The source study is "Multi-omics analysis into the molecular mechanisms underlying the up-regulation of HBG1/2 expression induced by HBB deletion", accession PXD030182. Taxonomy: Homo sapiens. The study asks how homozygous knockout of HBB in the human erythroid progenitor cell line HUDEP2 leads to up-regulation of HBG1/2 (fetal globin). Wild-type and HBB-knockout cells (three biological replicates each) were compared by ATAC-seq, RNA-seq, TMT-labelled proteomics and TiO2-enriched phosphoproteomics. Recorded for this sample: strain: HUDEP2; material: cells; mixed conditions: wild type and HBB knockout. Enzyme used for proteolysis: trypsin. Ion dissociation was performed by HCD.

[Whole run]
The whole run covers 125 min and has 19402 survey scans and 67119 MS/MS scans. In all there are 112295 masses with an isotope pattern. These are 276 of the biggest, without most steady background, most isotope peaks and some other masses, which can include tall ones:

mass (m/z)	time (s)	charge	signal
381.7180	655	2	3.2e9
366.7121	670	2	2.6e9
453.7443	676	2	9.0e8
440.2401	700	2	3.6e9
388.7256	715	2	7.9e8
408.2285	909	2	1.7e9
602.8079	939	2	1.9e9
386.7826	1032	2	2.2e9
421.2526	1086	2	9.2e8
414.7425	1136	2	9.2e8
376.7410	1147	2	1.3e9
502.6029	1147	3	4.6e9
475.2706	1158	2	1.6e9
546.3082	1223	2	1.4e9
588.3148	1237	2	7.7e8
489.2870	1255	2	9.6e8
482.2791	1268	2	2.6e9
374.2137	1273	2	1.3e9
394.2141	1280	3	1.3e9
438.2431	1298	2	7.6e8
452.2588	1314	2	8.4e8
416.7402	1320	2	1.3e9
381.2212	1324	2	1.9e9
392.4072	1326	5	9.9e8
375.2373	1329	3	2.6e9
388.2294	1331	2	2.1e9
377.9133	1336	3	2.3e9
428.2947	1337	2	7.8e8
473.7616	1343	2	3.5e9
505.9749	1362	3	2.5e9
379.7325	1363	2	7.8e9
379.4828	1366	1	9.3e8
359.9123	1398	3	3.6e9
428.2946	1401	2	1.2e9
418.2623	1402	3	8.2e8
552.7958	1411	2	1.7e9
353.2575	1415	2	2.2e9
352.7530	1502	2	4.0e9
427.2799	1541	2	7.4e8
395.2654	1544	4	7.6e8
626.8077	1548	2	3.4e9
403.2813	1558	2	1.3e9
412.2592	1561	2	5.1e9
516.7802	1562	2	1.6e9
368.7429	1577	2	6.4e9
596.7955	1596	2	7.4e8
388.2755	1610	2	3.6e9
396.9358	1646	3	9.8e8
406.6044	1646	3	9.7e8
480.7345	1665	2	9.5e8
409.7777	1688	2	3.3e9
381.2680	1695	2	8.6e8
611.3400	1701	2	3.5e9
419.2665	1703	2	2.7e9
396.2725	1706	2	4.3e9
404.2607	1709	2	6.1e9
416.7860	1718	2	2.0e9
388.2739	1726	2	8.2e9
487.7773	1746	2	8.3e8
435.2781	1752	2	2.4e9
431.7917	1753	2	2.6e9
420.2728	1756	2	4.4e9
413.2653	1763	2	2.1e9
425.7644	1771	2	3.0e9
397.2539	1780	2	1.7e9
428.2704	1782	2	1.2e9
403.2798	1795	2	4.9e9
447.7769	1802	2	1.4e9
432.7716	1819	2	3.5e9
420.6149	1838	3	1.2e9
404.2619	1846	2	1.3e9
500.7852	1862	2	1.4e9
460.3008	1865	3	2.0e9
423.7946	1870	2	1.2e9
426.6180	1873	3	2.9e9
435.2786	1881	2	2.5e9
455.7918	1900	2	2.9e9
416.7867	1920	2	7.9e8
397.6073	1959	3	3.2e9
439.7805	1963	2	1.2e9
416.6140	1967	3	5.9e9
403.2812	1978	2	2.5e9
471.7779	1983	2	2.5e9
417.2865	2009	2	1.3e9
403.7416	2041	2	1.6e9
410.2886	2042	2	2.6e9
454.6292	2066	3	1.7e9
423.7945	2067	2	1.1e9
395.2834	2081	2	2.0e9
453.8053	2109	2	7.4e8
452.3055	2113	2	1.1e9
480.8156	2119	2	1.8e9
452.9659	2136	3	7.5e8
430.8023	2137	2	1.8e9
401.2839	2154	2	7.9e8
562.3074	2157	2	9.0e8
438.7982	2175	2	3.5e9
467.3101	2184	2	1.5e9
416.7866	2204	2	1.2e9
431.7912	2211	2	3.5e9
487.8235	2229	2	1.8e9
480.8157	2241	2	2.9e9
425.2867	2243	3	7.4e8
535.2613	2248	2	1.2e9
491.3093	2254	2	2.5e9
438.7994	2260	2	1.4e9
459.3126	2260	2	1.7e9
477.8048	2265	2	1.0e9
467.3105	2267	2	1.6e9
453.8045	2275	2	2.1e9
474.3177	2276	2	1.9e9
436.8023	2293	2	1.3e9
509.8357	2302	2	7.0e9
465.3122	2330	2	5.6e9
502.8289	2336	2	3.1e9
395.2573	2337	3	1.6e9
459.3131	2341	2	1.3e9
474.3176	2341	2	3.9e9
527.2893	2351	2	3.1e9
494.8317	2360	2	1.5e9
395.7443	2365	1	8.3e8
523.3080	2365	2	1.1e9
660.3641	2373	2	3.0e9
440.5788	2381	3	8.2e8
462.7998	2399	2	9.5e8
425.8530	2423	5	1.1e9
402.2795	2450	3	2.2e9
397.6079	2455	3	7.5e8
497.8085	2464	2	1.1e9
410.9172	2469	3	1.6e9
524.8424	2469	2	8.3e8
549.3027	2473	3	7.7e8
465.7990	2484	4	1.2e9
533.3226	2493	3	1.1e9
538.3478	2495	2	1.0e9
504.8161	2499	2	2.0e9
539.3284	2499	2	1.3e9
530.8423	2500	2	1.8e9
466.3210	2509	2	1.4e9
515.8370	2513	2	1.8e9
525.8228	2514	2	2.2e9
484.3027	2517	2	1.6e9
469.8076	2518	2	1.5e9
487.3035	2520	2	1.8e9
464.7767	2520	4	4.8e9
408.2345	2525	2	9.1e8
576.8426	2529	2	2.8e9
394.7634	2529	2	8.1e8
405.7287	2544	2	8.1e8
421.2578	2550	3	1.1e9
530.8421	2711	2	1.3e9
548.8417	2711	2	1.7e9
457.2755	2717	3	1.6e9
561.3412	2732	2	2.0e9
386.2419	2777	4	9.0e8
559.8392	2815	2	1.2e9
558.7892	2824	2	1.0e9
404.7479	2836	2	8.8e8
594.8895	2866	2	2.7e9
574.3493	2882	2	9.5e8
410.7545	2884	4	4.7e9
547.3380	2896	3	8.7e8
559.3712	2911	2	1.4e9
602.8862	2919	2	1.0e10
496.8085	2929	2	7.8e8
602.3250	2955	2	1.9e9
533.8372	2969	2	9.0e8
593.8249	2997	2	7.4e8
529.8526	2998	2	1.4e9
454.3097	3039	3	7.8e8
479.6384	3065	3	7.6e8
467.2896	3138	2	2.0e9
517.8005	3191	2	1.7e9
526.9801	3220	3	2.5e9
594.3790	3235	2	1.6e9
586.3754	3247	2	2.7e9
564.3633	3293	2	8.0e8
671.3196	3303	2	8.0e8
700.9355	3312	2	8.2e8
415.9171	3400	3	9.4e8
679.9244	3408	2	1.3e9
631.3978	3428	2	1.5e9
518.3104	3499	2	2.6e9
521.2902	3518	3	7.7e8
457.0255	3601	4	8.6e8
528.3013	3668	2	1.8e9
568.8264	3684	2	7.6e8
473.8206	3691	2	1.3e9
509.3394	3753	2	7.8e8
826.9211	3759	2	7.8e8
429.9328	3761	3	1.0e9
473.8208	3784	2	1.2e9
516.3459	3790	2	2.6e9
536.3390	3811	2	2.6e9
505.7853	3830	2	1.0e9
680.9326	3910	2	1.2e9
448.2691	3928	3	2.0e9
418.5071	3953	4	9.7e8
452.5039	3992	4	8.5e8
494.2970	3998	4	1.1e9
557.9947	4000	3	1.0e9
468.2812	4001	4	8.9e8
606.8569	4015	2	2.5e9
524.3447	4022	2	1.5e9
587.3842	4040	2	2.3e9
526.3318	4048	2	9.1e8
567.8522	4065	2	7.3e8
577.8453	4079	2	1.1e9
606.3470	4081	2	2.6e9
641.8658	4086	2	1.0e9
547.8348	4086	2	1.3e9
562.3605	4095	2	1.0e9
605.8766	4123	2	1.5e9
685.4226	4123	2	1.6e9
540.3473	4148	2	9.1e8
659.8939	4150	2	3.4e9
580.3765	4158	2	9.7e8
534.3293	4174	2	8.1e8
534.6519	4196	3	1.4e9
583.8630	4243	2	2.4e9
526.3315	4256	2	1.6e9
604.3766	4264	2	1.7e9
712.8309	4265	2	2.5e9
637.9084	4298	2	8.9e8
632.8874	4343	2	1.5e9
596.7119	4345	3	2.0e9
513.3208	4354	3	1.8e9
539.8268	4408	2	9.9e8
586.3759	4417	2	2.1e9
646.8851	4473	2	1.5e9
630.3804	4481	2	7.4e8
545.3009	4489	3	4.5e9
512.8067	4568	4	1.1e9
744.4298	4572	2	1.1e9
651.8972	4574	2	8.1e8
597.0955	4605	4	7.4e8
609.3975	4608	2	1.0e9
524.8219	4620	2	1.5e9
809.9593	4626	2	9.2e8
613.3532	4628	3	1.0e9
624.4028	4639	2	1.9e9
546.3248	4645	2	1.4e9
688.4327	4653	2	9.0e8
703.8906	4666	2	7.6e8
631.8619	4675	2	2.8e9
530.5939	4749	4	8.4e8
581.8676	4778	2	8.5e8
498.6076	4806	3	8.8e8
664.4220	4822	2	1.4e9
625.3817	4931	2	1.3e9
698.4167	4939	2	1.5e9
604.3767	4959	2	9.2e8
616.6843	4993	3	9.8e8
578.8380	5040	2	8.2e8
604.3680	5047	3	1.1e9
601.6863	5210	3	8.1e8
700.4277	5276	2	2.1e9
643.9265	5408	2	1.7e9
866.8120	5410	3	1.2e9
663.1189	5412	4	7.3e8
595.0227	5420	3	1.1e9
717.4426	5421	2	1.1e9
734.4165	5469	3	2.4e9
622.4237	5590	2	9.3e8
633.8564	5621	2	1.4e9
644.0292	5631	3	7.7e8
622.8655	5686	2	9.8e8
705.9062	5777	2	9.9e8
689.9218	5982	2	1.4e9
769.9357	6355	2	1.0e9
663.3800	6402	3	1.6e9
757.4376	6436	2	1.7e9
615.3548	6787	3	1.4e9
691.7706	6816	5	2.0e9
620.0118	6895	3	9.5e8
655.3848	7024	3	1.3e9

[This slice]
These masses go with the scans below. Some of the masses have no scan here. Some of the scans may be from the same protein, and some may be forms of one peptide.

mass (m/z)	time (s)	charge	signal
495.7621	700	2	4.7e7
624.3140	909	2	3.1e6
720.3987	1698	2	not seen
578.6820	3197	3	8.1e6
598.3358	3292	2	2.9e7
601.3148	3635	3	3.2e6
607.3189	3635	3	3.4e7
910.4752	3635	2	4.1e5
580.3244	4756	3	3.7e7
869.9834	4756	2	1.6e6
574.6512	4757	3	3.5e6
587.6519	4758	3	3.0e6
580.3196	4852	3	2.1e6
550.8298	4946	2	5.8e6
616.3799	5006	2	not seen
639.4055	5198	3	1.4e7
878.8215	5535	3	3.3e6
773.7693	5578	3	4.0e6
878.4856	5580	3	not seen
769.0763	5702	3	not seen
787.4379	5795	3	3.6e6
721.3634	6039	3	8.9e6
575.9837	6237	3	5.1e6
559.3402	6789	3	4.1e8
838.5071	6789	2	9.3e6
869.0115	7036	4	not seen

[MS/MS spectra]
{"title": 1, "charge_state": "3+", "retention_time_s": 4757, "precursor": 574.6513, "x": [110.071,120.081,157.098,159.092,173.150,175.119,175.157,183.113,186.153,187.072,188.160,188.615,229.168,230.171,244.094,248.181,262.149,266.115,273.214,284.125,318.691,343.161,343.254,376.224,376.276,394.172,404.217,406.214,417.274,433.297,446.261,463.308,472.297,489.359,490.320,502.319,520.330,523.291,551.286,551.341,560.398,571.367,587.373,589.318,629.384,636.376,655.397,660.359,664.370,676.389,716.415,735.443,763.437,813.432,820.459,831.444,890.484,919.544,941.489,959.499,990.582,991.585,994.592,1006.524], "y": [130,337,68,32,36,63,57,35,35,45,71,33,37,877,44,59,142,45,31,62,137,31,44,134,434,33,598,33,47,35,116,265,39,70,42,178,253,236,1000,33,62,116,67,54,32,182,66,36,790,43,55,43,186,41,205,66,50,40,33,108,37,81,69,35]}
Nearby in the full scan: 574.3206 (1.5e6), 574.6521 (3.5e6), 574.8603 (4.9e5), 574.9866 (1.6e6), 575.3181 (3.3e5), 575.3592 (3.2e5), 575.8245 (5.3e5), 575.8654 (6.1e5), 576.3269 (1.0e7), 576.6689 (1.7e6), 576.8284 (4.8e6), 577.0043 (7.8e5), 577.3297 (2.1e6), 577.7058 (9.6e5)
Candidates, best first:
- [+229.1629]-C[+71.0371]FIVGADN[-17.0265]VGSK[+229.1629]: possible, 40%
Identified fragments: [(376.276, "y1+"), (463.308, "y2+"), (520.330, "y3+"), (716.415, "y5+"), (831.444, "y6+"), (959.499, "y8+"), (404.217, "b1+"), (551.286, "b2+"), (664.370, "b3+"), (763.437, "b4+"), (820.459, "b5+"), (1006.524, "b7+"), (502.319, "y3-H2O+"), (813.432, "y6-H2O+"), (941.489, "y8-H2O+"), (376.224, "a1+"), (523.291, "a2+"), (636.376, "a3+"), (735.443, "a4+"), (157.098, "VG internal"), (187.072, "AD internal"), (244.094, "GAD internal"), (343.161, "VGAD internal"), (120.081, "imm F"), (230.171, "intact tag")]

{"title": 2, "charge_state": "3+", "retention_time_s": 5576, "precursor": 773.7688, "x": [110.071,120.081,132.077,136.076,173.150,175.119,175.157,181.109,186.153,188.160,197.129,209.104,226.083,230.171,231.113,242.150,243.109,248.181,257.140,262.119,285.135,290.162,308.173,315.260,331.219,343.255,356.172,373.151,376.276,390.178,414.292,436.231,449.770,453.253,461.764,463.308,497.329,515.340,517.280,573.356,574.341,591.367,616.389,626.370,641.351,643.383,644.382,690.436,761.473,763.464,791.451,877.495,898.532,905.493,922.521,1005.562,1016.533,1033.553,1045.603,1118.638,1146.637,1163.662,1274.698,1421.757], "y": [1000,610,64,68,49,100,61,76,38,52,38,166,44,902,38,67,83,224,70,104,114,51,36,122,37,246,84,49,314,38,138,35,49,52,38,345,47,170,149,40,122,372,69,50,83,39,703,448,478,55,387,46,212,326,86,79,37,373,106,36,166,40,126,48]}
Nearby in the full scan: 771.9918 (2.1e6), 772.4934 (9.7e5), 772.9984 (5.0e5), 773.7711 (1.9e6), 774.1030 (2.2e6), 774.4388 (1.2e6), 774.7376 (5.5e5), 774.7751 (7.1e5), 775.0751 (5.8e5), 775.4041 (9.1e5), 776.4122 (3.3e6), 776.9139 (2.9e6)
Candidates, best first:
- [TMT6plex]-IATEFNQLQFHAVQSK[TMT6plex]: confident, 99%
Identified fragments: [(376.276, "y1+"), (463.308, "y2+"), (591.367, "y3+"), (690.436, "y4+"), (761.473, "y5+"), (898.532, "y6+"), (449.770, "y6++"), (1045.603, "y7+"), (343.255, "b1+"), (414.292, "b2+"), (515.340, "b3+"), (644.382, "b4+"), (791.451, "b5+"), (905.493, "b6+"), (1033.553, "b7+"), (1146.637, "b8+"), (1274.698, "b9+"), (1421.757, "b10+"), (573.356, "y3-H2O+"), (574.341, "y3-NH3+"), (497.329, "b3-H2O+"), (626.370, "b4-H2O+"), (1016.533, "b7-NH3+"), (315.260, "a1+"), (616.389, "a4+"), (877.495, "a6+"), (1005.562, "a7+"), (1118.638, "a8+"), (181.109, "HA-CO internal"), (209.104, "HA internal"), (242.150, "QL internal"), (243.109, "NQ internal"), (257.140, "FH-CO internal"), (262.119, "FN internal"), (285.135, "FH internal"), (308.173, "HAV internal"), (356.172, "FHA internal"), (390.178, "FNQ internal"), (436.231, "HAVQ internal"), (517.280, "QLQF internal"), (110.071, "imm H"), (120.081, "imm F"), (230.171, "intact tag")]

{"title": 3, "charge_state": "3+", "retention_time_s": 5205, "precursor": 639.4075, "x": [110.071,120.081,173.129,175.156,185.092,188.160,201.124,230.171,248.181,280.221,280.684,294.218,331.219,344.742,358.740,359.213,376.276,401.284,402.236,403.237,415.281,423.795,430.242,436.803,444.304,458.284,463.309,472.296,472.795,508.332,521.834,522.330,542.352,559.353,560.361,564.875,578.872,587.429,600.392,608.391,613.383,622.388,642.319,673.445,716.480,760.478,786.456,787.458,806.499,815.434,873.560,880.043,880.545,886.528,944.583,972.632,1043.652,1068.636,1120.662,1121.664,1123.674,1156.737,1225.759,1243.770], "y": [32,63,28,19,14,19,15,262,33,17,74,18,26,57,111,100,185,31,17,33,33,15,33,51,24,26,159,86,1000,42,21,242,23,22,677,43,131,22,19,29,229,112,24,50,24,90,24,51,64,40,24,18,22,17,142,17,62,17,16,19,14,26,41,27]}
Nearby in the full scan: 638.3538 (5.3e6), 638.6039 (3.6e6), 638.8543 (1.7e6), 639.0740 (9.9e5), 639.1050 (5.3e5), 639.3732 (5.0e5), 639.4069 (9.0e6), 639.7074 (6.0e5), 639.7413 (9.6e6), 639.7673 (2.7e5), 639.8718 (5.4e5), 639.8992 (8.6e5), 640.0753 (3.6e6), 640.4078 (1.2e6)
Candidates, best first:
- [TMT6plex]-K[TMT6plex]EIDVISIPSK[TMT6plex]: confident, 99%
Identified fragments: [(376.276, "y1+"), (463.309, "y2+"), (560.361, "y3+"), (280.684, "y3++"), (673.445, "y4+"), (760.478, "y5+"), (873.560, "y6+"), (972.632, "y7+"), (587.429, "b1+"), (294.218, "b1++"), (358.740, "b2++"), (415.281, "b3++"), (944.583, "b4+"), (472.795, "b4++"), (1043.652, "b5+"), (522.330, "b5++"), (1156.737, "b6+"), (578.872, "b6++"), (1243.770, "b7+"), (622.388, "b7++"), (542.352, "y3-H2O+"), (1225.759, "b7-H2O+"), (613.383, "b7-H2O++"), (173.129, "IS-CO internal"), (185.092, "PS internal"), (201.124, "IS internal"), (230.171, "intact tag")]

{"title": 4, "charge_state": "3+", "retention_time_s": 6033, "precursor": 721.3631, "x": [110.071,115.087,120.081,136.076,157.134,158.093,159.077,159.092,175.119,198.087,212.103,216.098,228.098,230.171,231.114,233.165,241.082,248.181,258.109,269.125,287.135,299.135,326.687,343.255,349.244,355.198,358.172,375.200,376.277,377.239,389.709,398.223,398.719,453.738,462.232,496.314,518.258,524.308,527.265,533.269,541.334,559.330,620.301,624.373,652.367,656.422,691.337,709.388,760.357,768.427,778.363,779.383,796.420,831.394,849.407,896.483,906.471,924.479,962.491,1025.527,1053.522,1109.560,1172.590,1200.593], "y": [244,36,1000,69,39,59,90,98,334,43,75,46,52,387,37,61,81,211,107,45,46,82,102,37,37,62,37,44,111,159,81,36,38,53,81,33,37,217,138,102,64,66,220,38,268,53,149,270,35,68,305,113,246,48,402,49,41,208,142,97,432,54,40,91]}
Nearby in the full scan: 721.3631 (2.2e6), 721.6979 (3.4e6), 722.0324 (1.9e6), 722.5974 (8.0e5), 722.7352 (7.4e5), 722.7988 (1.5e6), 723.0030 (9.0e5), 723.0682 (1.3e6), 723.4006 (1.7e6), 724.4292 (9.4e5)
Candidates, best first:
- [TMT6plex]-FFQGSQEFLASASASAER: confident, 99%
Identified fragments: [(175.119, "y1+"), (375.200, "y3+"), (462.232, "y4+"), (533.269, "y5+"), (620.301, "y6+"), (691.337, "y7+"), (778.363, "y8+"), (849.407, "y9+"), (962.491, "y10+"), (1109.560, "y11+"), (377.239, "b1+"), (524.308, "b2+"), (652.367, "b3+"), (709.388, "b4+"), (796.420, "b5+"), (924.479, "b6+"), (1053.522, "b7+"), (1200.593, "b8+"), (158.093, "y1-NH3+"), (287.135, "y2-NH3+"), (358.172, "y3-NH3+"), (760.357, "y8-H2O+"), (831.394, "y9-H2O+"), (906.471, "b6-H2O+"), (349.244, "a1+"), (496.314, "a2+"), (624.373, "a3+"), (768.427, "a5+"), (896.483, "a6+"), (1025.527, "a7+"), (1172.590, "a8+"), (159.077, "AS internal"), (198.087, "SQ-H2O internal"), (216.098, "SQ internal"), (258.109, "QE internal"), (518.258, "QEFL internal"), (120.081, "imm F"), (230.171, "intact tag")]

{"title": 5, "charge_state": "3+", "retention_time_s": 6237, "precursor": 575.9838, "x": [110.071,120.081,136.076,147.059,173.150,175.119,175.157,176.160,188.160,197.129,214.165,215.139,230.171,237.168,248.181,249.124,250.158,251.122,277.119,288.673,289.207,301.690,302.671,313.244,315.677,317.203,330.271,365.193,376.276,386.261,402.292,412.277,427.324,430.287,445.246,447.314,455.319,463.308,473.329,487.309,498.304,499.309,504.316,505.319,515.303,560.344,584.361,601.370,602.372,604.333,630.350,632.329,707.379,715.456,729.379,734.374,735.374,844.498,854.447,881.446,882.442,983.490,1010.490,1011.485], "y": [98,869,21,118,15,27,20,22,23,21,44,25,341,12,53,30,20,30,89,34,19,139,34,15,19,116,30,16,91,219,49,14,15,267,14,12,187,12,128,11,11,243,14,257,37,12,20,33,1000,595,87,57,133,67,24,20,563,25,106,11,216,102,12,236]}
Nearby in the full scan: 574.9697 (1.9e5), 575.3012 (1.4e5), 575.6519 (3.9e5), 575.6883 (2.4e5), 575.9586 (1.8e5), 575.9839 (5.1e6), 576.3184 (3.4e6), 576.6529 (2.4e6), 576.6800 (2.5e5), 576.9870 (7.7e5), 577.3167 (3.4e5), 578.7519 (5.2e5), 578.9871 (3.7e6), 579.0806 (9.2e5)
Candidates, best first:
- [+229.1629]-SLC[+71.0371]MFEIPK[+229.1629]E: probable, 90%
Identified fragments: [(505.319, "y2+"), (602.372, "y3+"), (301.690, "y3++"), (715.456, "y4+"), (844.498, "y5+"), (317.203, "b1+"), (430.287, "b2+"), (604.333, "b3+"), (735.374, "b4+"), (882.442, "b5+"), (1011.485, "b6+"), (487.309, "y2-H2O+"), (584.361, "y3-H2O+"), (412.277, "b2-H2O+"), (289.207, "a1+"), (402.292, "a2+"), (707.379, "a4+"), (854.447, "a5+"), (983.490, "a6+"), (249.124, "FE-CO internal"), (277.119, "FE internal"), (427.324, "PK[+229.1629]-CO internal"), (455.319, "PK[+229.1629] internal"), (120.081, "imm F"), (230.171, "intact tag")]

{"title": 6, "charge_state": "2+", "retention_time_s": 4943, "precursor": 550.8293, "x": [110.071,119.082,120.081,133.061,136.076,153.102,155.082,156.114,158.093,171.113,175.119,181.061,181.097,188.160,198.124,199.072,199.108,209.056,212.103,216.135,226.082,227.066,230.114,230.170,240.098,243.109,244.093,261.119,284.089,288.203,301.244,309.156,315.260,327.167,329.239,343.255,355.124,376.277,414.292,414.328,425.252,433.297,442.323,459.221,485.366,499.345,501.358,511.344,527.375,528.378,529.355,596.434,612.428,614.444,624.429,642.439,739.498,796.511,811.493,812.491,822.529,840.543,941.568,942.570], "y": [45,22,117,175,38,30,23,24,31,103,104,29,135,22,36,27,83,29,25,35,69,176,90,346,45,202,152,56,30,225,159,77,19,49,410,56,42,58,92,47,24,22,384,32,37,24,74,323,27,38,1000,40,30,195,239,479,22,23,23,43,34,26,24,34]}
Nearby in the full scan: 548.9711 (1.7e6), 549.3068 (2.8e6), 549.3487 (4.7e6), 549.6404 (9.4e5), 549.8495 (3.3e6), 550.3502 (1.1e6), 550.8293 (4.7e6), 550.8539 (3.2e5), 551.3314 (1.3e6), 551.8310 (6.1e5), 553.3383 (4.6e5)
Candidates, best first:
- [TMT6plex]-VISLPTQN: confident, 99%
Identified fragments: [(133.061, "y1+"), (261.119, "y2+"), (459.221, "y4+"), (329.239, "b1+"), (442.323, "b2+"), (529.355, "b3+"), (642.439, "b4+"), (739.498, "b5+"), (840.543, "b6+"), (243.109, "y2-H2O+"), (244.093, "y2-NH3+"), (511.344, "b3-H2O+"), (624.429, "b4-H2O+"), (822.529, "b6-H2O+"), (301.244, "a1+"), (414.328, "a2+"), (501.358, "a3+"), (614.444, "a4+"), (171.113, "PT-CO internal"), (181.097, "PT-H2O internal"), (199.108, "PT internal"), (212.103, "TQ-H2O internal"), (230.114, "TQ internal"), (309.156, "PTQ-H2O internal"), (327.167, "PTQ internal"), (230.170, "intact tag")]

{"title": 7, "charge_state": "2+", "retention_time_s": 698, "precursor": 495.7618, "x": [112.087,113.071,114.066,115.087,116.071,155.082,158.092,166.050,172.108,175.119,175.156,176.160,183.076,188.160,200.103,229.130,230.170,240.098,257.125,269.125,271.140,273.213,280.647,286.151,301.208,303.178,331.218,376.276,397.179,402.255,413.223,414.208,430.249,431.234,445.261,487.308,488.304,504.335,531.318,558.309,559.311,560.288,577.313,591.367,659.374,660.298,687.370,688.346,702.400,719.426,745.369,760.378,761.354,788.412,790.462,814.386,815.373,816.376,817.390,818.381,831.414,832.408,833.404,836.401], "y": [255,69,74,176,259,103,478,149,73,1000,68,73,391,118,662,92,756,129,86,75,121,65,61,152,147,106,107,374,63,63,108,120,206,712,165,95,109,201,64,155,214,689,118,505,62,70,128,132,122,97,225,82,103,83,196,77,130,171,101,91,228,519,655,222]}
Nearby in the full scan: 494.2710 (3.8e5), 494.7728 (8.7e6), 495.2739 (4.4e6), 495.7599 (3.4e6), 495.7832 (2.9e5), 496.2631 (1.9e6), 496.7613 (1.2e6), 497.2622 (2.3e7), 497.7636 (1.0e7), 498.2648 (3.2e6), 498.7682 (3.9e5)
Candidates, best first:
- [TMT6plex]-TNDQGAR: confident, 99%
Identified fragments: [(175.119, "y1+"), (303.178, "y3+"), (431.234, "y4+"), (331.218, "b1+"), (445.261, "b2+"), (560.288, "b3+"), (688.346, "b4+"), (745.369, "b5+"), (158.092, "y1-NH3+"), (229.130, "y2-NH3+"), (286.151, "y3-NH3+"), (413.223, "y4-H2O+"), (414.208, "y4-NH3+"), (257.125, "QGA internal"), (112.087, "imm R-NH3"), (230.170, "intact tag")]

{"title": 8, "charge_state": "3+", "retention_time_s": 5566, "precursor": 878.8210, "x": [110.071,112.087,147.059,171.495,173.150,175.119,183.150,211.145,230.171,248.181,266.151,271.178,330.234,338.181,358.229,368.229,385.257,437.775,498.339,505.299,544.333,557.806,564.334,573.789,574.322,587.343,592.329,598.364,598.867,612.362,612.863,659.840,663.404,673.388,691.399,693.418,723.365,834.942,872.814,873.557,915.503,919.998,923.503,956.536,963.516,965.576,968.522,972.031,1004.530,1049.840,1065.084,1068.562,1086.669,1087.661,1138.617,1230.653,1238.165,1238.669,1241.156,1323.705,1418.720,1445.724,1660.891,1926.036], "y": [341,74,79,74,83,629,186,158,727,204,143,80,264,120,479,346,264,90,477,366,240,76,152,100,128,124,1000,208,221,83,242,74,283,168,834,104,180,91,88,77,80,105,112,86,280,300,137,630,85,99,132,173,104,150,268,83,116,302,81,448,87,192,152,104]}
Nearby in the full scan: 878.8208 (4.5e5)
Candidates, best first:
- [+229.1629]-QFSVPPAPTRPSC[+71.0371]PAVAEIPLR isolated at M+1: probable, 90%
Identified fragments: [(175.119, "y1+"), (385.257, "y3+"), (498.339, "y4+"), (965.576, "y9+"), (1323.705, "y12+"), (923.503, "y17++"), (972.031, "y18++"), (1065.084, "y20++"), (1138.617, "y21++"), (358.229, "b1+"), (505.299, "b2+"), (592.329, "b3+"), (691.399, "b4+"), (956.536, "b7+"), (834.942, "b13++"), (968.522, "b16++"), (1068.562, "b18++"), (271.178, "y2-NH3+"), (368.229, "y3-NH3+"), (1660.891, "y15-NH3+"), (1926.036, "y18-NH3+"), (963.516, "y18-NH3++"), (574.322, "b3-H2O+"), (673.388, "b4-H2O+"), (330.234, "a1+"), (564.334, "a3+"), (663.404, "a4+"), (872.814, "prec-NH3+++"), (183.150, "IP-CO internal"), (211.145, "IP internal"), (266.151, "PPA internal"), (112.087, "imm R-NH3"), (230.171, "intact tag")]

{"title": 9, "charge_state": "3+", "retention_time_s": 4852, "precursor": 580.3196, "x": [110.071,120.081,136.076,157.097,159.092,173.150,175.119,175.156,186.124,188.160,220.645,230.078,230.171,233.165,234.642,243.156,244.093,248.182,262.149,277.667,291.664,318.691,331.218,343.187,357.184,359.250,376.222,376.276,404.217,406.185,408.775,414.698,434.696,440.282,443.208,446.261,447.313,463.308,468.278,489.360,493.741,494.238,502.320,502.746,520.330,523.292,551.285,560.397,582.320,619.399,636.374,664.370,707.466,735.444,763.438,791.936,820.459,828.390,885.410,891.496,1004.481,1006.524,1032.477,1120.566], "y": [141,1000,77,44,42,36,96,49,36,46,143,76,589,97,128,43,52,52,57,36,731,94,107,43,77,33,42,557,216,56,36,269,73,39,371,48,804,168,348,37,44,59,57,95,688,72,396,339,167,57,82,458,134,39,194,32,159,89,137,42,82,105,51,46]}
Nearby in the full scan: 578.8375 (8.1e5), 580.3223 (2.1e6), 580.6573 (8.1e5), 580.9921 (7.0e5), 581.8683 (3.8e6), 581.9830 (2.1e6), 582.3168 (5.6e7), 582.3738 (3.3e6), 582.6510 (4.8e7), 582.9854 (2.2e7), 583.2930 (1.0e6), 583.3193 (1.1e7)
Candidates, best first:
- [+229.1629]-C[+71.0371]FIVGADNVGSK[+229.1629]: probable, 90%
Identified fragments: [(376.276, "y1+"), (463.308, "y2+"), (520.330, "y3+"), (619.399, "y4+"), (404.217, "b1+"), (551.285, "b2+"), (664.370, "b3+"), (763.438, "b4+"), (820.459, "b5+"), (891.496, "b6+"), (1006.524, "b7+"), (1120.566, "b8+"), (359.250, "y1-NH3+"), (502.320, "y3-H2O+"), (376.222, "a1+"), (523.292, "a2+"), (636.374, "a3+"), (735.444, "a4+"), (157.097, "VG internal"), (230.078, "DN internal"), (244.093, "GAD internal"), (120.081, "imm F"), (230.171, "intact tag")]

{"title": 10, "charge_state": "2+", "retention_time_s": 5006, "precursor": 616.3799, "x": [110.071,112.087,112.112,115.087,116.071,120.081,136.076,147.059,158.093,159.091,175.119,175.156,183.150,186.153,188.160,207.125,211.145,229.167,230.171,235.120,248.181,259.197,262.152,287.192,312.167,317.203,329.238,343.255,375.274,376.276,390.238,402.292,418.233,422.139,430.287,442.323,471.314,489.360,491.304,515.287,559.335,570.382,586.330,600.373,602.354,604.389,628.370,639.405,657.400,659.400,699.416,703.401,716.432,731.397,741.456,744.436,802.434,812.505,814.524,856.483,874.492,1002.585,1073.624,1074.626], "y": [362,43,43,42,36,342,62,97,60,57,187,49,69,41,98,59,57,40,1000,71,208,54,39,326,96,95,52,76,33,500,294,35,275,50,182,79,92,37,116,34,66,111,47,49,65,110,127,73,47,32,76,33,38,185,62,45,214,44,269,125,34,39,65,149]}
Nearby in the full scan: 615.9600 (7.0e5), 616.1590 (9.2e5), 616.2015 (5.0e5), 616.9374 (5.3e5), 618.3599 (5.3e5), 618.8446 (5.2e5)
Candidates, best first:
- [TMT6plex]-GMPLLDK[TMT6plex]: confident, 99%
Identified fragments: [(376.276, "y1+"), (491.304, "y2+"), (604.389, "y3+"), (814.524, "y5+"), (287.192, "b1+"), (418.233, "b2+"), (515.287, "b3+"), (628.370, "b4+"), (741.456, "b5+"), (856.483, "b6+"), (259.197, "a1+"), (390.238, "a2+"), (600.373, "a4+"), (230.171, "intact tag")]
Likely co-fragmented peptide: [TMT6plex]-LQMEAPHIIVGTPGR [z=3] - y1+ 175.119, b2+ 471.314, y6+ 586.330, b3+ 602.354, y7+ 699.416, b4+ 731.397, b5+ 802.434, y8+ 812.505

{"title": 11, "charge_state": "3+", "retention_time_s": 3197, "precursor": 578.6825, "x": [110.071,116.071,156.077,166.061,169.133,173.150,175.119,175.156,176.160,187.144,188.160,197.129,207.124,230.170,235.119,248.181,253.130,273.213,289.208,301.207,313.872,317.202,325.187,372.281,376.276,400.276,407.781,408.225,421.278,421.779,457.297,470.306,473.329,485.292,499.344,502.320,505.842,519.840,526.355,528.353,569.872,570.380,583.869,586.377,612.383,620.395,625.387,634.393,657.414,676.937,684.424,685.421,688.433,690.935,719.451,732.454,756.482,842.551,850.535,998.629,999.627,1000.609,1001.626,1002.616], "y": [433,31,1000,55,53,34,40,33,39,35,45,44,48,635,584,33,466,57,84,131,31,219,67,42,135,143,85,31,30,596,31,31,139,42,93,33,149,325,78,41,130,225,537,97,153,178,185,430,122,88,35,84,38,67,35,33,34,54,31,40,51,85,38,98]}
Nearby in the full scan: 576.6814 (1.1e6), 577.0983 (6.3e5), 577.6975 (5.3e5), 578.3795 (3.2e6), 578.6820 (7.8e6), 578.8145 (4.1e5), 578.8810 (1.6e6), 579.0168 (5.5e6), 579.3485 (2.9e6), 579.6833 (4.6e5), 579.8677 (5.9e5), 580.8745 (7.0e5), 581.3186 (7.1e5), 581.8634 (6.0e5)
Candidates, best first:
- [TMT6plex]-SPAK[TMT6plex]PVQTITPH: confident, 99%
Identified fragments: [(156.077, "y1+"), (253.130, "y2+"), (317.202, "b1+"), (485.292, "b3+"), (842.551, "b4+"), (421.779, "b4++"), (470.306, "b5++"), (519.840, "b6++"), (583.869, "b7++"), (634.393, "b8++"), (690.935, "b9++"), (235.119, "y2-H2O+"), (732.454, "b10-H2O++"), (289.208, "a1+"), (457.297, "a3+"), (169.133, "PV-CO internal"), (197.129, "PV internal"), (325.187, "PVQ internal"), (526.355, "PAK[TMT6plex] internal"), (850.535, "PAK[TMT6plex]PVQ internal"), (110.071, "imm H"), (230.170, "intact tag")]

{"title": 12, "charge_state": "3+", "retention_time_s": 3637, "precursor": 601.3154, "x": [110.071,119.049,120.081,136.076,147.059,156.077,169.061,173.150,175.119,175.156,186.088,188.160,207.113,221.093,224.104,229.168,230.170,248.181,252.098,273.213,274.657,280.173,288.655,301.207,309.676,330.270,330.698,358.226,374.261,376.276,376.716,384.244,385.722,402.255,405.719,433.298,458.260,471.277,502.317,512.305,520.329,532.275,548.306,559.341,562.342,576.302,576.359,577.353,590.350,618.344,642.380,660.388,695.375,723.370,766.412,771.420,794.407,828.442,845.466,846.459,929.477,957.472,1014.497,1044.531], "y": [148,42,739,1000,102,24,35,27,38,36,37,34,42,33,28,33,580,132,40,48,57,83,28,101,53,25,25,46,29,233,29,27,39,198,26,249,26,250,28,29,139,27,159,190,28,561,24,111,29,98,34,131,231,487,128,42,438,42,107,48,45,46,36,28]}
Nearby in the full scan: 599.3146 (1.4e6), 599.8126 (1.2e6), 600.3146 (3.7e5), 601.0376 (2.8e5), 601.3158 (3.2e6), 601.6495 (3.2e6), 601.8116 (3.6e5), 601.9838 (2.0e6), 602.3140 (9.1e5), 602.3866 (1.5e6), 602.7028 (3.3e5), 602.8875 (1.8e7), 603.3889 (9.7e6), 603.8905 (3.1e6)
Candidates, best first: unassigned

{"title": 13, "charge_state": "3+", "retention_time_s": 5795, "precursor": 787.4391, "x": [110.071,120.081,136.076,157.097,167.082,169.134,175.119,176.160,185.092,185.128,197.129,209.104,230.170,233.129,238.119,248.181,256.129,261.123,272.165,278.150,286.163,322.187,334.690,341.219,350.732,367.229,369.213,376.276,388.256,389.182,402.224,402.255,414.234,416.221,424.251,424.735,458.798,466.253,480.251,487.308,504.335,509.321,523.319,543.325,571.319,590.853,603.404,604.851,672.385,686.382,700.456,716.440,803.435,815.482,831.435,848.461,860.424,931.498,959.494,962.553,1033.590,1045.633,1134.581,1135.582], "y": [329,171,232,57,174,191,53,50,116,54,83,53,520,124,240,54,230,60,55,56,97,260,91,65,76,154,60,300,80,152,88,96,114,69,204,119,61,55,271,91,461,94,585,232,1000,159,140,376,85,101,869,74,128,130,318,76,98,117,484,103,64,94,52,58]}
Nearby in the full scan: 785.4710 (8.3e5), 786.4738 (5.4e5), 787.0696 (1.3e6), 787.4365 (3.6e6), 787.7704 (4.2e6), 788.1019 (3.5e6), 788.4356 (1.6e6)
Candidates, best first:
- [TMT6plex]-HGFPYQPSALAFDPVQK[TMT6plex]: probable, 90%
Identified fragments: [(376.276, "y1+"), (504.335, "y2+"), (603.404, "y3+"), (700.456, "y4+"), (350.732, "y4++"), (815.482, "y5+"), (962.553, "y6+"), (1033.590, "y7+"), (367.229, "b1+"), (424.251, "b2+"), (571.319, "b3+"), (286.163, "b3++"), (334.690, "b4++"), (831.435, "b5+"), (416.221, "b5++"), (959.494, "b6+"), (480.251, "b6++"), (487.308, "y2-NH3+"), (543.325, "a3+"), (803.435, "a5+"), (931.498, "a6+"), (157.097, "PS-CO internal"), (167.082, "PS-H2O internal"), (169.134, "PV-CO internal"), (185.092, "PS internal"), (185.128, "AL internal"), (197.129, "PV internal"), (233.129, "PY-CO internal"), (238.119, "PSA-H2O internal"), (256.129, "PSA internal"), (261.123, "PY internal"), (369.213, "PSAL internal"), (389.182, "PYQ internal"), (110.071, "imm H"), (120.081, "imm F"), (136.076, "imm Y"), (230.170, "intact tag")]

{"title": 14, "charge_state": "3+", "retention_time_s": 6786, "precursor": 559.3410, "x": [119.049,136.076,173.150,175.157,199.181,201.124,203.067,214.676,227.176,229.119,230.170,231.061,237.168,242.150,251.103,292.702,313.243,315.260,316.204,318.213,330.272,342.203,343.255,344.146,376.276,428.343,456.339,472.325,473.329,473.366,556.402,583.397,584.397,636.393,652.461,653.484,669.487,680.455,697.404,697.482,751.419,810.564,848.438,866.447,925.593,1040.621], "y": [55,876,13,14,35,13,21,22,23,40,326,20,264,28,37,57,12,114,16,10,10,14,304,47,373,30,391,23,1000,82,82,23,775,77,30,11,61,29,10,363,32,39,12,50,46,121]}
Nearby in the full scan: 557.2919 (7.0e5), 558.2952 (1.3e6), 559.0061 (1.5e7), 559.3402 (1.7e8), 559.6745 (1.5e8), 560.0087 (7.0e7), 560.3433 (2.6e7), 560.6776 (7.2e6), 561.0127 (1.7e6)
Candidates, best first:
- [TMT6plex]-IIQLLDDYPK[TMT6plex]: confident, 99%
Identified fragments: [(376.276, "y1+"), (473.329, "y2+"), (237.168, "y2++"), (636.393, "y3+"), (751.419, "y4+"), (866.447, "y5+"), (343.255, "b1+"), (456.339, "b2+"), (584.397, "b3+"), (697.482, "b4+"), (810.564, "b5+"), (925.593, "b6+"), (1040.621, "b7+"), (848.438, "y5-H2O+"), (680.455, "b4-NH3+"), (315.260, "a1+"), (428.343, "a2+"), (556.402, "a3+"), (669.487, "a4+"), (199.181, "LL-CO internal"), (201.124, "LD-CO internal"), (203.067, "DD-CO internal"), (227.176, "LL internal"), (229.119, "LD internal"), (231.061, "DD internal"), (242.150, "IQ internal"), (342.203, "LLD internal"), (344.146, "LDD internal"), (136.076, "imm Y"), (230.170, "intact tag")]

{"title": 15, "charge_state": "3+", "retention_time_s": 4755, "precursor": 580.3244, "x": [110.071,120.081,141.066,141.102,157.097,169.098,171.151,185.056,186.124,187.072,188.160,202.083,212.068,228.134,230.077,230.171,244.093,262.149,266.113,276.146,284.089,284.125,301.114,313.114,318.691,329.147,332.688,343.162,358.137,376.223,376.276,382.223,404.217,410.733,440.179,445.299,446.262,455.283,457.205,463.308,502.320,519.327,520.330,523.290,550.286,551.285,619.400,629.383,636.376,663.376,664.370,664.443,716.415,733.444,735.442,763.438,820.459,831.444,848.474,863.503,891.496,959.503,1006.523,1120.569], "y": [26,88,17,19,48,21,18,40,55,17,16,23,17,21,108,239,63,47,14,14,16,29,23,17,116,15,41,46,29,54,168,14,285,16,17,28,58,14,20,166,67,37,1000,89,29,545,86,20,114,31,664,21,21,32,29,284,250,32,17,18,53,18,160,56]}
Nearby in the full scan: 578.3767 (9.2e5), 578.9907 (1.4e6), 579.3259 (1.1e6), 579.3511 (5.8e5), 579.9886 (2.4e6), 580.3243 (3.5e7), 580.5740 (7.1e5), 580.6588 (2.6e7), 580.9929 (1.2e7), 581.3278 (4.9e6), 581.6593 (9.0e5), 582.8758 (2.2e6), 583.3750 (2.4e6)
The same precursor as scan 9, but 2 min earlier. Shared peaks include scan 9's b5+, b6+, b7+, b8+, y1+, y2+, y3+ and y4+.
Candidates, best first:
- [+229.1629]-C[+71.0371]FIVGADNVGSK[+229.1629]: probable, 90%
Identified fragments: [(376.276, "y1+"), (463.308, "y2+"), (520.330, "y3+"), (619.400, "y4+"), (733.444, "y5+"), (848.474, "y6+"), (404.217, "b1+"), (551.285, "b2+"), (664.370, "b3+"), (763.438, "b4+"), (820.459, "b5+"), (891.496, "b6+"), (1006.523, "b7+"), (1120.569, "b8+"), (445.299, "y2-H2O+"), (502.320, "y3-H2O+"), (716.415, "y5-NH3+"), (831.444, "y6-NH3+"), (959.503, "y8-NH3+"), (376.223, "a1+"), (523.290, "a2+"), (636.376, "a3+"), (735.442, "a4+"), (863.503, "a6+"), (157.097, "VG internal"), (187.072, "AD internal"), (202.083, "DN-CO internal"), (228.134, "VGA internal"), (230.077, "DN internal"), (244.093, "GAD internal"), (301.114, "ADN internal"), (329.147, "DNV internal"), (343.162, "VGAD internal"), (358.137, "GADN internal"), (120.081, "imm F"), (230.171, "intact tag")]

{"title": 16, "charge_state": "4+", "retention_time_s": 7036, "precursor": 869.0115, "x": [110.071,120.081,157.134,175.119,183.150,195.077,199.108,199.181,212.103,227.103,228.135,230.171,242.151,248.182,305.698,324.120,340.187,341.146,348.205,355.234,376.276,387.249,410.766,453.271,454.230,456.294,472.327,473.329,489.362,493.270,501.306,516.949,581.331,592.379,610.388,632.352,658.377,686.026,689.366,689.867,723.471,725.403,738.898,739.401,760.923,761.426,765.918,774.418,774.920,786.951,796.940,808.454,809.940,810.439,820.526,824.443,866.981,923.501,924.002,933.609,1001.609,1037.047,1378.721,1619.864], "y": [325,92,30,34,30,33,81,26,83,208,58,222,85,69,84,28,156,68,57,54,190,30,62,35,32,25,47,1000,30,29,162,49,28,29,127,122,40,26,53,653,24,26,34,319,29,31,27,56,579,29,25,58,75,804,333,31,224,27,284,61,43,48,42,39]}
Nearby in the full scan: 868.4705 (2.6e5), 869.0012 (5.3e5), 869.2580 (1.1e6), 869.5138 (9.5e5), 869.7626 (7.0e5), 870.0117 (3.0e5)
Candidates, best first:
- [TMT6plex]-GK[TMT6plex]EIDFDDVAAINPELLQLLPLHPK[TMT6plex]: confident, 99%
Identified fragments: [(376.276, "y1+"), (473.329, "y2+"), (610.388, "y3+"), (305.698, "y3++"), (723.471, "y4+"), (820.526, "y5+"), (410.766, "y5++"), (933.609, "y6+"), (387.249, "b3++"), (1001.609, "b5+"), (501.306, "b5++"), (632.352, "b7++"), (1378.721, "b8+"), (689.867, "b8++"), (739.401, "b9++"), (774.920, "b10++"), (1619.864, "b11+"), (810.439, "b11++"), (866.981, "b12++"), (924.002, "b13++"), (1037.047, "b15++"), (592.379, "y3-H2O+"), (765.918, "b10-H2O++"), (199.108, "PE-CO internal"), (212.103, "NP internal"), (227.103, "PE internal"), (228.135, "IN internal"), (242.151, "LQ internal"), (340.187, "PEL internal"), (341.146, "NPE internal"), (348.205, "PLH internal"), (355.234, "LLQ internal"), (453.271, "PELL internal"), (454.230, "INPE internal"), (581.331, "PELLQ internal"), (110.071, "imm H"), (120.081, "imm F"), (230.171, "intact tag")]

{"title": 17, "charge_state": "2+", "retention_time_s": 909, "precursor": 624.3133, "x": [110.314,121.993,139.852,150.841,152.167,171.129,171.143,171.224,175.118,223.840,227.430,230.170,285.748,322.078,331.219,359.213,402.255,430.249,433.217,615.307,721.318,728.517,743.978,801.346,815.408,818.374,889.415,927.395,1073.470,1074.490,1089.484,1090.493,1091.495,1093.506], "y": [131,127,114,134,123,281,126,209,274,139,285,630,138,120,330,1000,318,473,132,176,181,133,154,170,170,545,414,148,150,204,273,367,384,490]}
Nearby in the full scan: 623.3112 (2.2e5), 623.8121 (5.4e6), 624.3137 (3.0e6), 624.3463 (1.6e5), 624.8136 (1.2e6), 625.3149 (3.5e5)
Candidates, best first:
- [TMT6plex]-EAPSSNSGNR: likely, 80%
Identified fragments: [(175.118, "y1+"), (433.217, "y4+"), (721.318, "y7+"), (818.374, "y8+"), (889.415, "y9+"), (359.213, "b1+"), (430.249, "b2+"), (815.408, "b6+"), (801.346, "y8-NH3+"), (331.219, "a1+"), (402.255, "a2+"), (615.307, "prec-H2O++"), (230.170, "intact tag")]

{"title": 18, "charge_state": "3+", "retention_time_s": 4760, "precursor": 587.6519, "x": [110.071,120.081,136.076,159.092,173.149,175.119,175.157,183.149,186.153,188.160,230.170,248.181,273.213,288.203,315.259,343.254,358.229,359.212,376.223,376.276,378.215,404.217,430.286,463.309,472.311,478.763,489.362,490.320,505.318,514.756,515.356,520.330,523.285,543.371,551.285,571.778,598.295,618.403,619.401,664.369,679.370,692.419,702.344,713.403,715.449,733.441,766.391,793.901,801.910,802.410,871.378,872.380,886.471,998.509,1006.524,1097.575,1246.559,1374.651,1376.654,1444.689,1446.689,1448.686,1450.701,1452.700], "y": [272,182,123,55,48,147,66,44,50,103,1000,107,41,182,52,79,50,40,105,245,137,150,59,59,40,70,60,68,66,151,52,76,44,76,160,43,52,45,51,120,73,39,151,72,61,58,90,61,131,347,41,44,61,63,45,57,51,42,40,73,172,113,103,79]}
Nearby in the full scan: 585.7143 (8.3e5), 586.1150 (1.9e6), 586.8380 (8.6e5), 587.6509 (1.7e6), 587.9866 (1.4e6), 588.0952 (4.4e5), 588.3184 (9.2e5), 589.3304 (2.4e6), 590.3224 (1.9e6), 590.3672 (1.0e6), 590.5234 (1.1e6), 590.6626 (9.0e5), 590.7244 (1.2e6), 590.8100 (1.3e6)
Candidates, best first:
- [TMT6plex]-C[Propionamide]FIVGADNVGSK[TMT6plex] with a sodium ion in place of a proton (+21.982 Da); the site is not settled: possible, 40%
Identified fragments: [(376.276, "y1+"), (463.309, "y2+"), (520.330, "y3+"), (619.401, "y4+"), (733.441, "y5+"), (998.509, "y8+"), (1097.575, "y9+"), (679.370, "y11++"), (404.217, "b1+"), (551.285, "b2+"), (664.369, "b3+"), (376.223, "a1+"), (523.285, "a2+"), (120.081, "imm F"), (230.170, "intact tag")]

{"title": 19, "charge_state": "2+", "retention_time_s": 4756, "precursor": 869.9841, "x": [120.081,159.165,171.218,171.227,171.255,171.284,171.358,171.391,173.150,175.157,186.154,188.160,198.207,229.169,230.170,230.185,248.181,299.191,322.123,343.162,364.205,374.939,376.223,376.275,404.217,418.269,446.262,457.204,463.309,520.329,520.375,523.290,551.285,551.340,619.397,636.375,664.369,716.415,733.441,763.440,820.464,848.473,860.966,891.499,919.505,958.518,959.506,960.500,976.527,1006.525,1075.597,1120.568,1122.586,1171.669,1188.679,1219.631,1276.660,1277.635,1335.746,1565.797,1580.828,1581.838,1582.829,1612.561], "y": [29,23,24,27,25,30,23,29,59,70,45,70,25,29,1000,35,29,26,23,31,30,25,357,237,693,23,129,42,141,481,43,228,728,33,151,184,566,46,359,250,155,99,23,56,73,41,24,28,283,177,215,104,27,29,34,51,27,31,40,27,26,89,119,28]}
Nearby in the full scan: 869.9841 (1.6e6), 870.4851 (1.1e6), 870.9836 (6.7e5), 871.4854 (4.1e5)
Same neutral mass as scan 15, at another charge and at about the same time. The peaks in common include that scan's b7+, b8+, y1+, y2+, y3+, y4+, y5+ and y6+.
Candidates, best first:
- [+229.1629]-C[+71.0371]FIVGADNVGSK[+229.1629]: probable, 90%
Identified fragments: [(376.275, "y1+"), (463.309, "y2+"), (520.329, "y3+"), (619.397, "y4+"), (733.441, "y5+"), (848.473, "y6+"), (919.505, "y7+"), (976.527, "y8+"), (1075.597, "y9+"), (1188.679, "y10+"), (1335.746, "y11+"), (404.217, "b1+"), (551.285, "b2+"), (664.369, "b3+"), (763.440, "b4+"), (820.464, "b5+"), (891.499, "b6+"), (1006.525, "b7+"), (1120.568, "b8+"), (1219.631, "b9+"), (1276.660, "b10+"), (716.415, "y5-NH3+"), (958.518, "y8-H2O+"), (959.506, "y8-NH3+"), (376.223, "a1+"), (523.290, "a2+"), (636.375, "a3+"), (343.162, "VGAD internal"), (120.081, "imm F"), (230.170, "intact tag")]

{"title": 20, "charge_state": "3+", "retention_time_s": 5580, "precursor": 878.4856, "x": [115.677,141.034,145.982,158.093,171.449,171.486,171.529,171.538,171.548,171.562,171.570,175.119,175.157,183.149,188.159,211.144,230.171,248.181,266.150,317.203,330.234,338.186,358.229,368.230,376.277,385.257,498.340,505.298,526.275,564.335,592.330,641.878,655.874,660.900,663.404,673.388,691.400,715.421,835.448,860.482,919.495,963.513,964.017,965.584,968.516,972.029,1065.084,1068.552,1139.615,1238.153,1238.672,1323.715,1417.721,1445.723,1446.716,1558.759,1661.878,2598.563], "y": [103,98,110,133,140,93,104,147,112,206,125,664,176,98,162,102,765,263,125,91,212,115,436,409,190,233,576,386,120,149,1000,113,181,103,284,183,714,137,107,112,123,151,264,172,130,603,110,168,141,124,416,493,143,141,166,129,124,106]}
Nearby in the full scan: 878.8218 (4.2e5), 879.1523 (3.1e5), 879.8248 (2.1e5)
Candidates, best first:
- [+229.1629]-QFSVPPAPTRPSC[+71.0371]PAVAEIPLR: probable, 90%
Identified fragments: [(175.119, "y1+"), (385.257, "y3+"), (498.340, "y4+"), (965.584, "y9+"), (1139.615, "y10+"), (1323.715, "y12+"), (972.029, "y18++"), (1065.084, "y20++"), (358.229, "b1+"), (505.298, "b2+"), (592.330, "b3+"), (691.400, "b4+"), (655.874, "b10++"), (968.516, "b16++"), (1068.552, "b18++"), (158.093, "y1-NH3+"), (368.230, "y3-NH3+"), (963.513, "y18-NH3++"), (673.388, "b4-H2O+"), (330.234, "a1+"), (564.335, "a3+"), (663.404, "a4+"), (183.149, "IP-CO internal"), (211.144, "IP internal"), (266.150, "PPA internal"), (230.171, "intact tag"), (964.017, "y18-NH3++ isotope")]

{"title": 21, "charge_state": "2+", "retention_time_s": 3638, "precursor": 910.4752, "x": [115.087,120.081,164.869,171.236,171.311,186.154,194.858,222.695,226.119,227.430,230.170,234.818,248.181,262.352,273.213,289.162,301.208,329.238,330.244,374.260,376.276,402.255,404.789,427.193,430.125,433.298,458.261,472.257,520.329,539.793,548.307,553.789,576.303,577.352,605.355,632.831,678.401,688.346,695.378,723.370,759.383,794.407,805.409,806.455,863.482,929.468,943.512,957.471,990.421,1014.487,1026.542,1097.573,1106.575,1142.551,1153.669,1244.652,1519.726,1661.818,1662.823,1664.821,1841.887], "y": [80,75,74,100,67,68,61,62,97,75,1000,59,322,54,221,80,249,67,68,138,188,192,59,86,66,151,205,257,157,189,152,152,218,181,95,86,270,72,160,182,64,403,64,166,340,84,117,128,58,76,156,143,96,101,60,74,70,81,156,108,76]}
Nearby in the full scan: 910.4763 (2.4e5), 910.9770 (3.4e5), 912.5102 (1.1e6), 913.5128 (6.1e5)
Candidates, best first:
- [+229.1629]-ATC[+71.0371]FAYGQTGSGK[+229.1629]: probable, 90%
Identified fragments: [(376.276, "y1+"), (433.298, "y2+"), (520.329, "y3+"), (577.352, "y4+"), (678.401, "y5+"), (806.455, "y6+"), (863.482, "y7+"), (1026.542, "y8+"), (1097.573, "y9+"), (1244.652, "y10+"), (301.208, "b1+"), (402.255, "b2+"), (576.303, "b3+"), (723.370, "b4+"), (794.407, "b5+"), (957.471, "b6+"), (1014.487, "b7+"), (1142.551, "b8+"), (273.213, "a1+"), (374.260, "a2+"), (548.307, "a3+"), (695.378, "a4+"), (120.081, "imm F"), (230.170, "intact tag")]

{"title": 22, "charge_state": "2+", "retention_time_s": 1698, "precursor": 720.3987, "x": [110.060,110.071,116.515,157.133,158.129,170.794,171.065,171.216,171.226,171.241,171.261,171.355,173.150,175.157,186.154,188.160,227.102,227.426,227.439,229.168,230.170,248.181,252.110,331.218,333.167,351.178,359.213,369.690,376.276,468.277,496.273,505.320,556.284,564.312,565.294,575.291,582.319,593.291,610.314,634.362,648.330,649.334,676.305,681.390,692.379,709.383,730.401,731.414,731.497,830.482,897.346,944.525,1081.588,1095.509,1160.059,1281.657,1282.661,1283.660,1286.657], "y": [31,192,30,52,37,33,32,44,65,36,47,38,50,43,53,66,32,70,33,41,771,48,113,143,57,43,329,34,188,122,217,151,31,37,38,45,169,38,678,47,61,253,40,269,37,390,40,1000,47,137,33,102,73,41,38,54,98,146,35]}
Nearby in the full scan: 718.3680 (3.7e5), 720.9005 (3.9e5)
Candidates, best first:
- [TMT6plex]-EHNVPEEK[TMT6plex]: confident, 99%
Identified fragments: [(376.276, "y1+"), (505.320, "y2+"), (634.362, "y3+"), (731.414, "y4+"), (830.482, "y5+"), (944.525, "y6+"), (1081.588, "y7+"), (359.213, "b1+"), (496.273, "b2+"), (610.314, "b3+"), (709.383, "b4+"), (593.291, "b3-NH3+"), (331.218, "a1+"), (468.277, "a2+"), (582.319, "a3+"), (681.390, "a4+"), (227.102, "PE internal"), (252.110, "HN internal"), (351.178, "HNV internal"), (110.071, "imm H"), (230.170, "intact tag")]

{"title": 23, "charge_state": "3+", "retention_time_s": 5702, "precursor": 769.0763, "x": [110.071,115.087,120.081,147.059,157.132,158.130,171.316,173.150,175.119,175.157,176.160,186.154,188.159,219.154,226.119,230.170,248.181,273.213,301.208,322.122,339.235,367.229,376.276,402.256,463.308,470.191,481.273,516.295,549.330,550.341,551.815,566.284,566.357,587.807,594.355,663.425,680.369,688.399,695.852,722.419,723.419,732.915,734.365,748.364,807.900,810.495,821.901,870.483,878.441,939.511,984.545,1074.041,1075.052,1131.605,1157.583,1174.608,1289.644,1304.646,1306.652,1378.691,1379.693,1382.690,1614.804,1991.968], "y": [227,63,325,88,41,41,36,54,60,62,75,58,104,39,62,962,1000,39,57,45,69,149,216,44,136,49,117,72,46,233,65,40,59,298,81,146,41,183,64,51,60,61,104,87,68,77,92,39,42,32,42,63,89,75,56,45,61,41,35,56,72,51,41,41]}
Candidates, best first:
- [+229.1629]-ATFRPQEDFC[+71.0371]FLSSK[+229.1629]: probable, 90%
Identified fragments: [(376.276, "y1+"), (463.308, "y2+"), (550.341, "y3+"), (663.425, "y4+"), (810.495, "y5+"), (984.545, "y6+"), (1131.605, "y7+"), (301.208, "b1+"), (402.256, "b2+"), (549.330, "b3+"), (1174.608, "b8+"), (587.807, "b8++"), (748.364, "b10++"), (821.901, "b11++"), (878.441, "b12++"), (688.399, "b4-NH3+"), (1157.583, "b8-NH3+"), (1304.646, "b9-NH3+"), (273.213, "a1+"), (470.191, "PQED internal"), (120.081, "imm F"), (230.170, "intact tag")]

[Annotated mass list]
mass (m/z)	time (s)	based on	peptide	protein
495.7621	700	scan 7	[TMT6plex]-TNDQGAR	ZC3HAV1
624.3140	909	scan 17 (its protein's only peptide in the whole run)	[TMT6plex]-EAPSSNSGNR (uncertain)	ZBTB25, if the peptide is right (rests on one peptide)
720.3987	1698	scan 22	[TMT6plex]-EHNVPEEK[TMT6plex]	STXBP5
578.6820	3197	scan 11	[TMT6plex]-SPAK[TMT6plex]PVQTITPH	STXBP5
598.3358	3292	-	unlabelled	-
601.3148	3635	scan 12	unlabelled	-
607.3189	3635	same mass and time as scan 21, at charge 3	[+229.1629]-ATC[+71.0371]FAYGQTGSGK[+229.1629]	KIF2C (or a close relative)
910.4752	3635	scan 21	[+229.1629]-ATC[+71.0371]FAYGQTGSGK[+229.1629]	KIF2C (or a close relative)
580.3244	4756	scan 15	[+229.1629]-C[+71.0371]FIVGADNVGSK[+229.1629]	RPLP0 (or a close relative)
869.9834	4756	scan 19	[+229.1629]-C[+71.0371]FIVGADNVGSK[+229.1629]	RPLP0 (or a close relative)
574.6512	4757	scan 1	[+229.1629]-C[+71.0371]FIVGADN[-17.0265]VGSK[+229.1629] (only a guess)	RPLP0 (or a close relative), if the peptide is right
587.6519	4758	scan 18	[TMT6plex]-C[Propionamide]FIVGADNVGSK[TMT6plex] with a sodium ion in place of a proton (+21.982 Da) (unlocalised) (only a guess)	RPLP0 (or a close relative), if the peptide is right
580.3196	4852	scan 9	[+229.1629]-C[+71.0371]FIVGADNVGSK[+229.1629]	RPLP0 (or a close relative)
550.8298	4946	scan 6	[TMT6plex]-VISLPTQN	STXBP5
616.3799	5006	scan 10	[TMT6plex]-GMPLLDK[TMT6plex]	COG2
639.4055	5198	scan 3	[TMT6plex]-K[TMT6plex]EIDVISIPSK[TMT6plex]	KIF2C
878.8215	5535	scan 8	[+229.1629]-QFSVPPAPTRPSC[+71.0371]PAVAEIPLR isolated at M+1	KIF2C
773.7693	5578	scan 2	[TMT6plex]-IATEFNQLQFHAVQSK[TMT6plex]	COG2
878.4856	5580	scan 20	[+229.1629]-QFSVPPAPTRPSC[+71.0371]PAVAEIPLR	KIF2C
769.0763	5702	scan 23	[+229.1629]-ATFRPQEDFC[+71.0371]FLSSK[+229.1629]	ZC3HAV1
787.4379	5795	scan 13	[TMT6plex]-HGFPYQPSALAFDPVQK[TMT6plex]	STXBP5
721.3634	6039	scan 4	[TMT6plex]-FFQGSQEFLASASASAER	ZC3HAV1
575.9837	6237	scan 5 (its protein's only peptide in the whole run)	[+229.1629]-SLC[+71.0371]MFEIPK[+229.1629]E	MED9 (rests on one peptide)
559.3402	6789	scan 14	[TMT6plex]-IIQLLDDYPK[TMT6plex]	RPLP0 (or a close relative)
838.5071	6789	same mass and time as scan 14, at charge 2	[TMT6plex]-IIQLLDDYPK[TMT6plex]	RPLP0 (or a close relative)
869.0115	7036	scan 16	[TMT6plex]-GK[TMT6plex]EIDFDDVAAINPELLQLLPLHPK[TMT6plex]	KIF2C

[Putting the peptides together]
- Scans 2 and 10: 2 peptides of Conserved oligomeric Golgi complex subunit 2 (COG2, Q14746). These scans cover residues 173-195 of its 738 residues.
- Scans 3, 8, 16, 20 and 21: 4 peptides of Kinesin-like protein KIF2C (KIF2C, Q99661). These scans cover residues 53-77, 142-163, 276-286 and 342-354 of its 725 residues. 1 of the peptides could also come from a close relative.
- Scans 4, 7 and 23: 3 peptides of Zinc finger CCCH-type antiviral protein 1 (ZC3HAV1, Q7Z2W4). These scans cover residues 253-270, 366-372 and 712-726 of its 902 residues.
- Scans 6, 11, 13 and 22: 4 peptides of Syntaxin-binding protein 5 (STXBP5, Q5T5C0). These scans cover residues 54-70, 268-279, 880-887 and 925-932 of its 1151 residues.
- Scans 9, 14, 15 and 19: 2 peptides of Large ribosomal subunit protein uL10 (RPLP0, P05388). These scans cover residues 17-38 of its 317 residues. Each could also come from a close relative. Scans 1 and 18 may belong here too.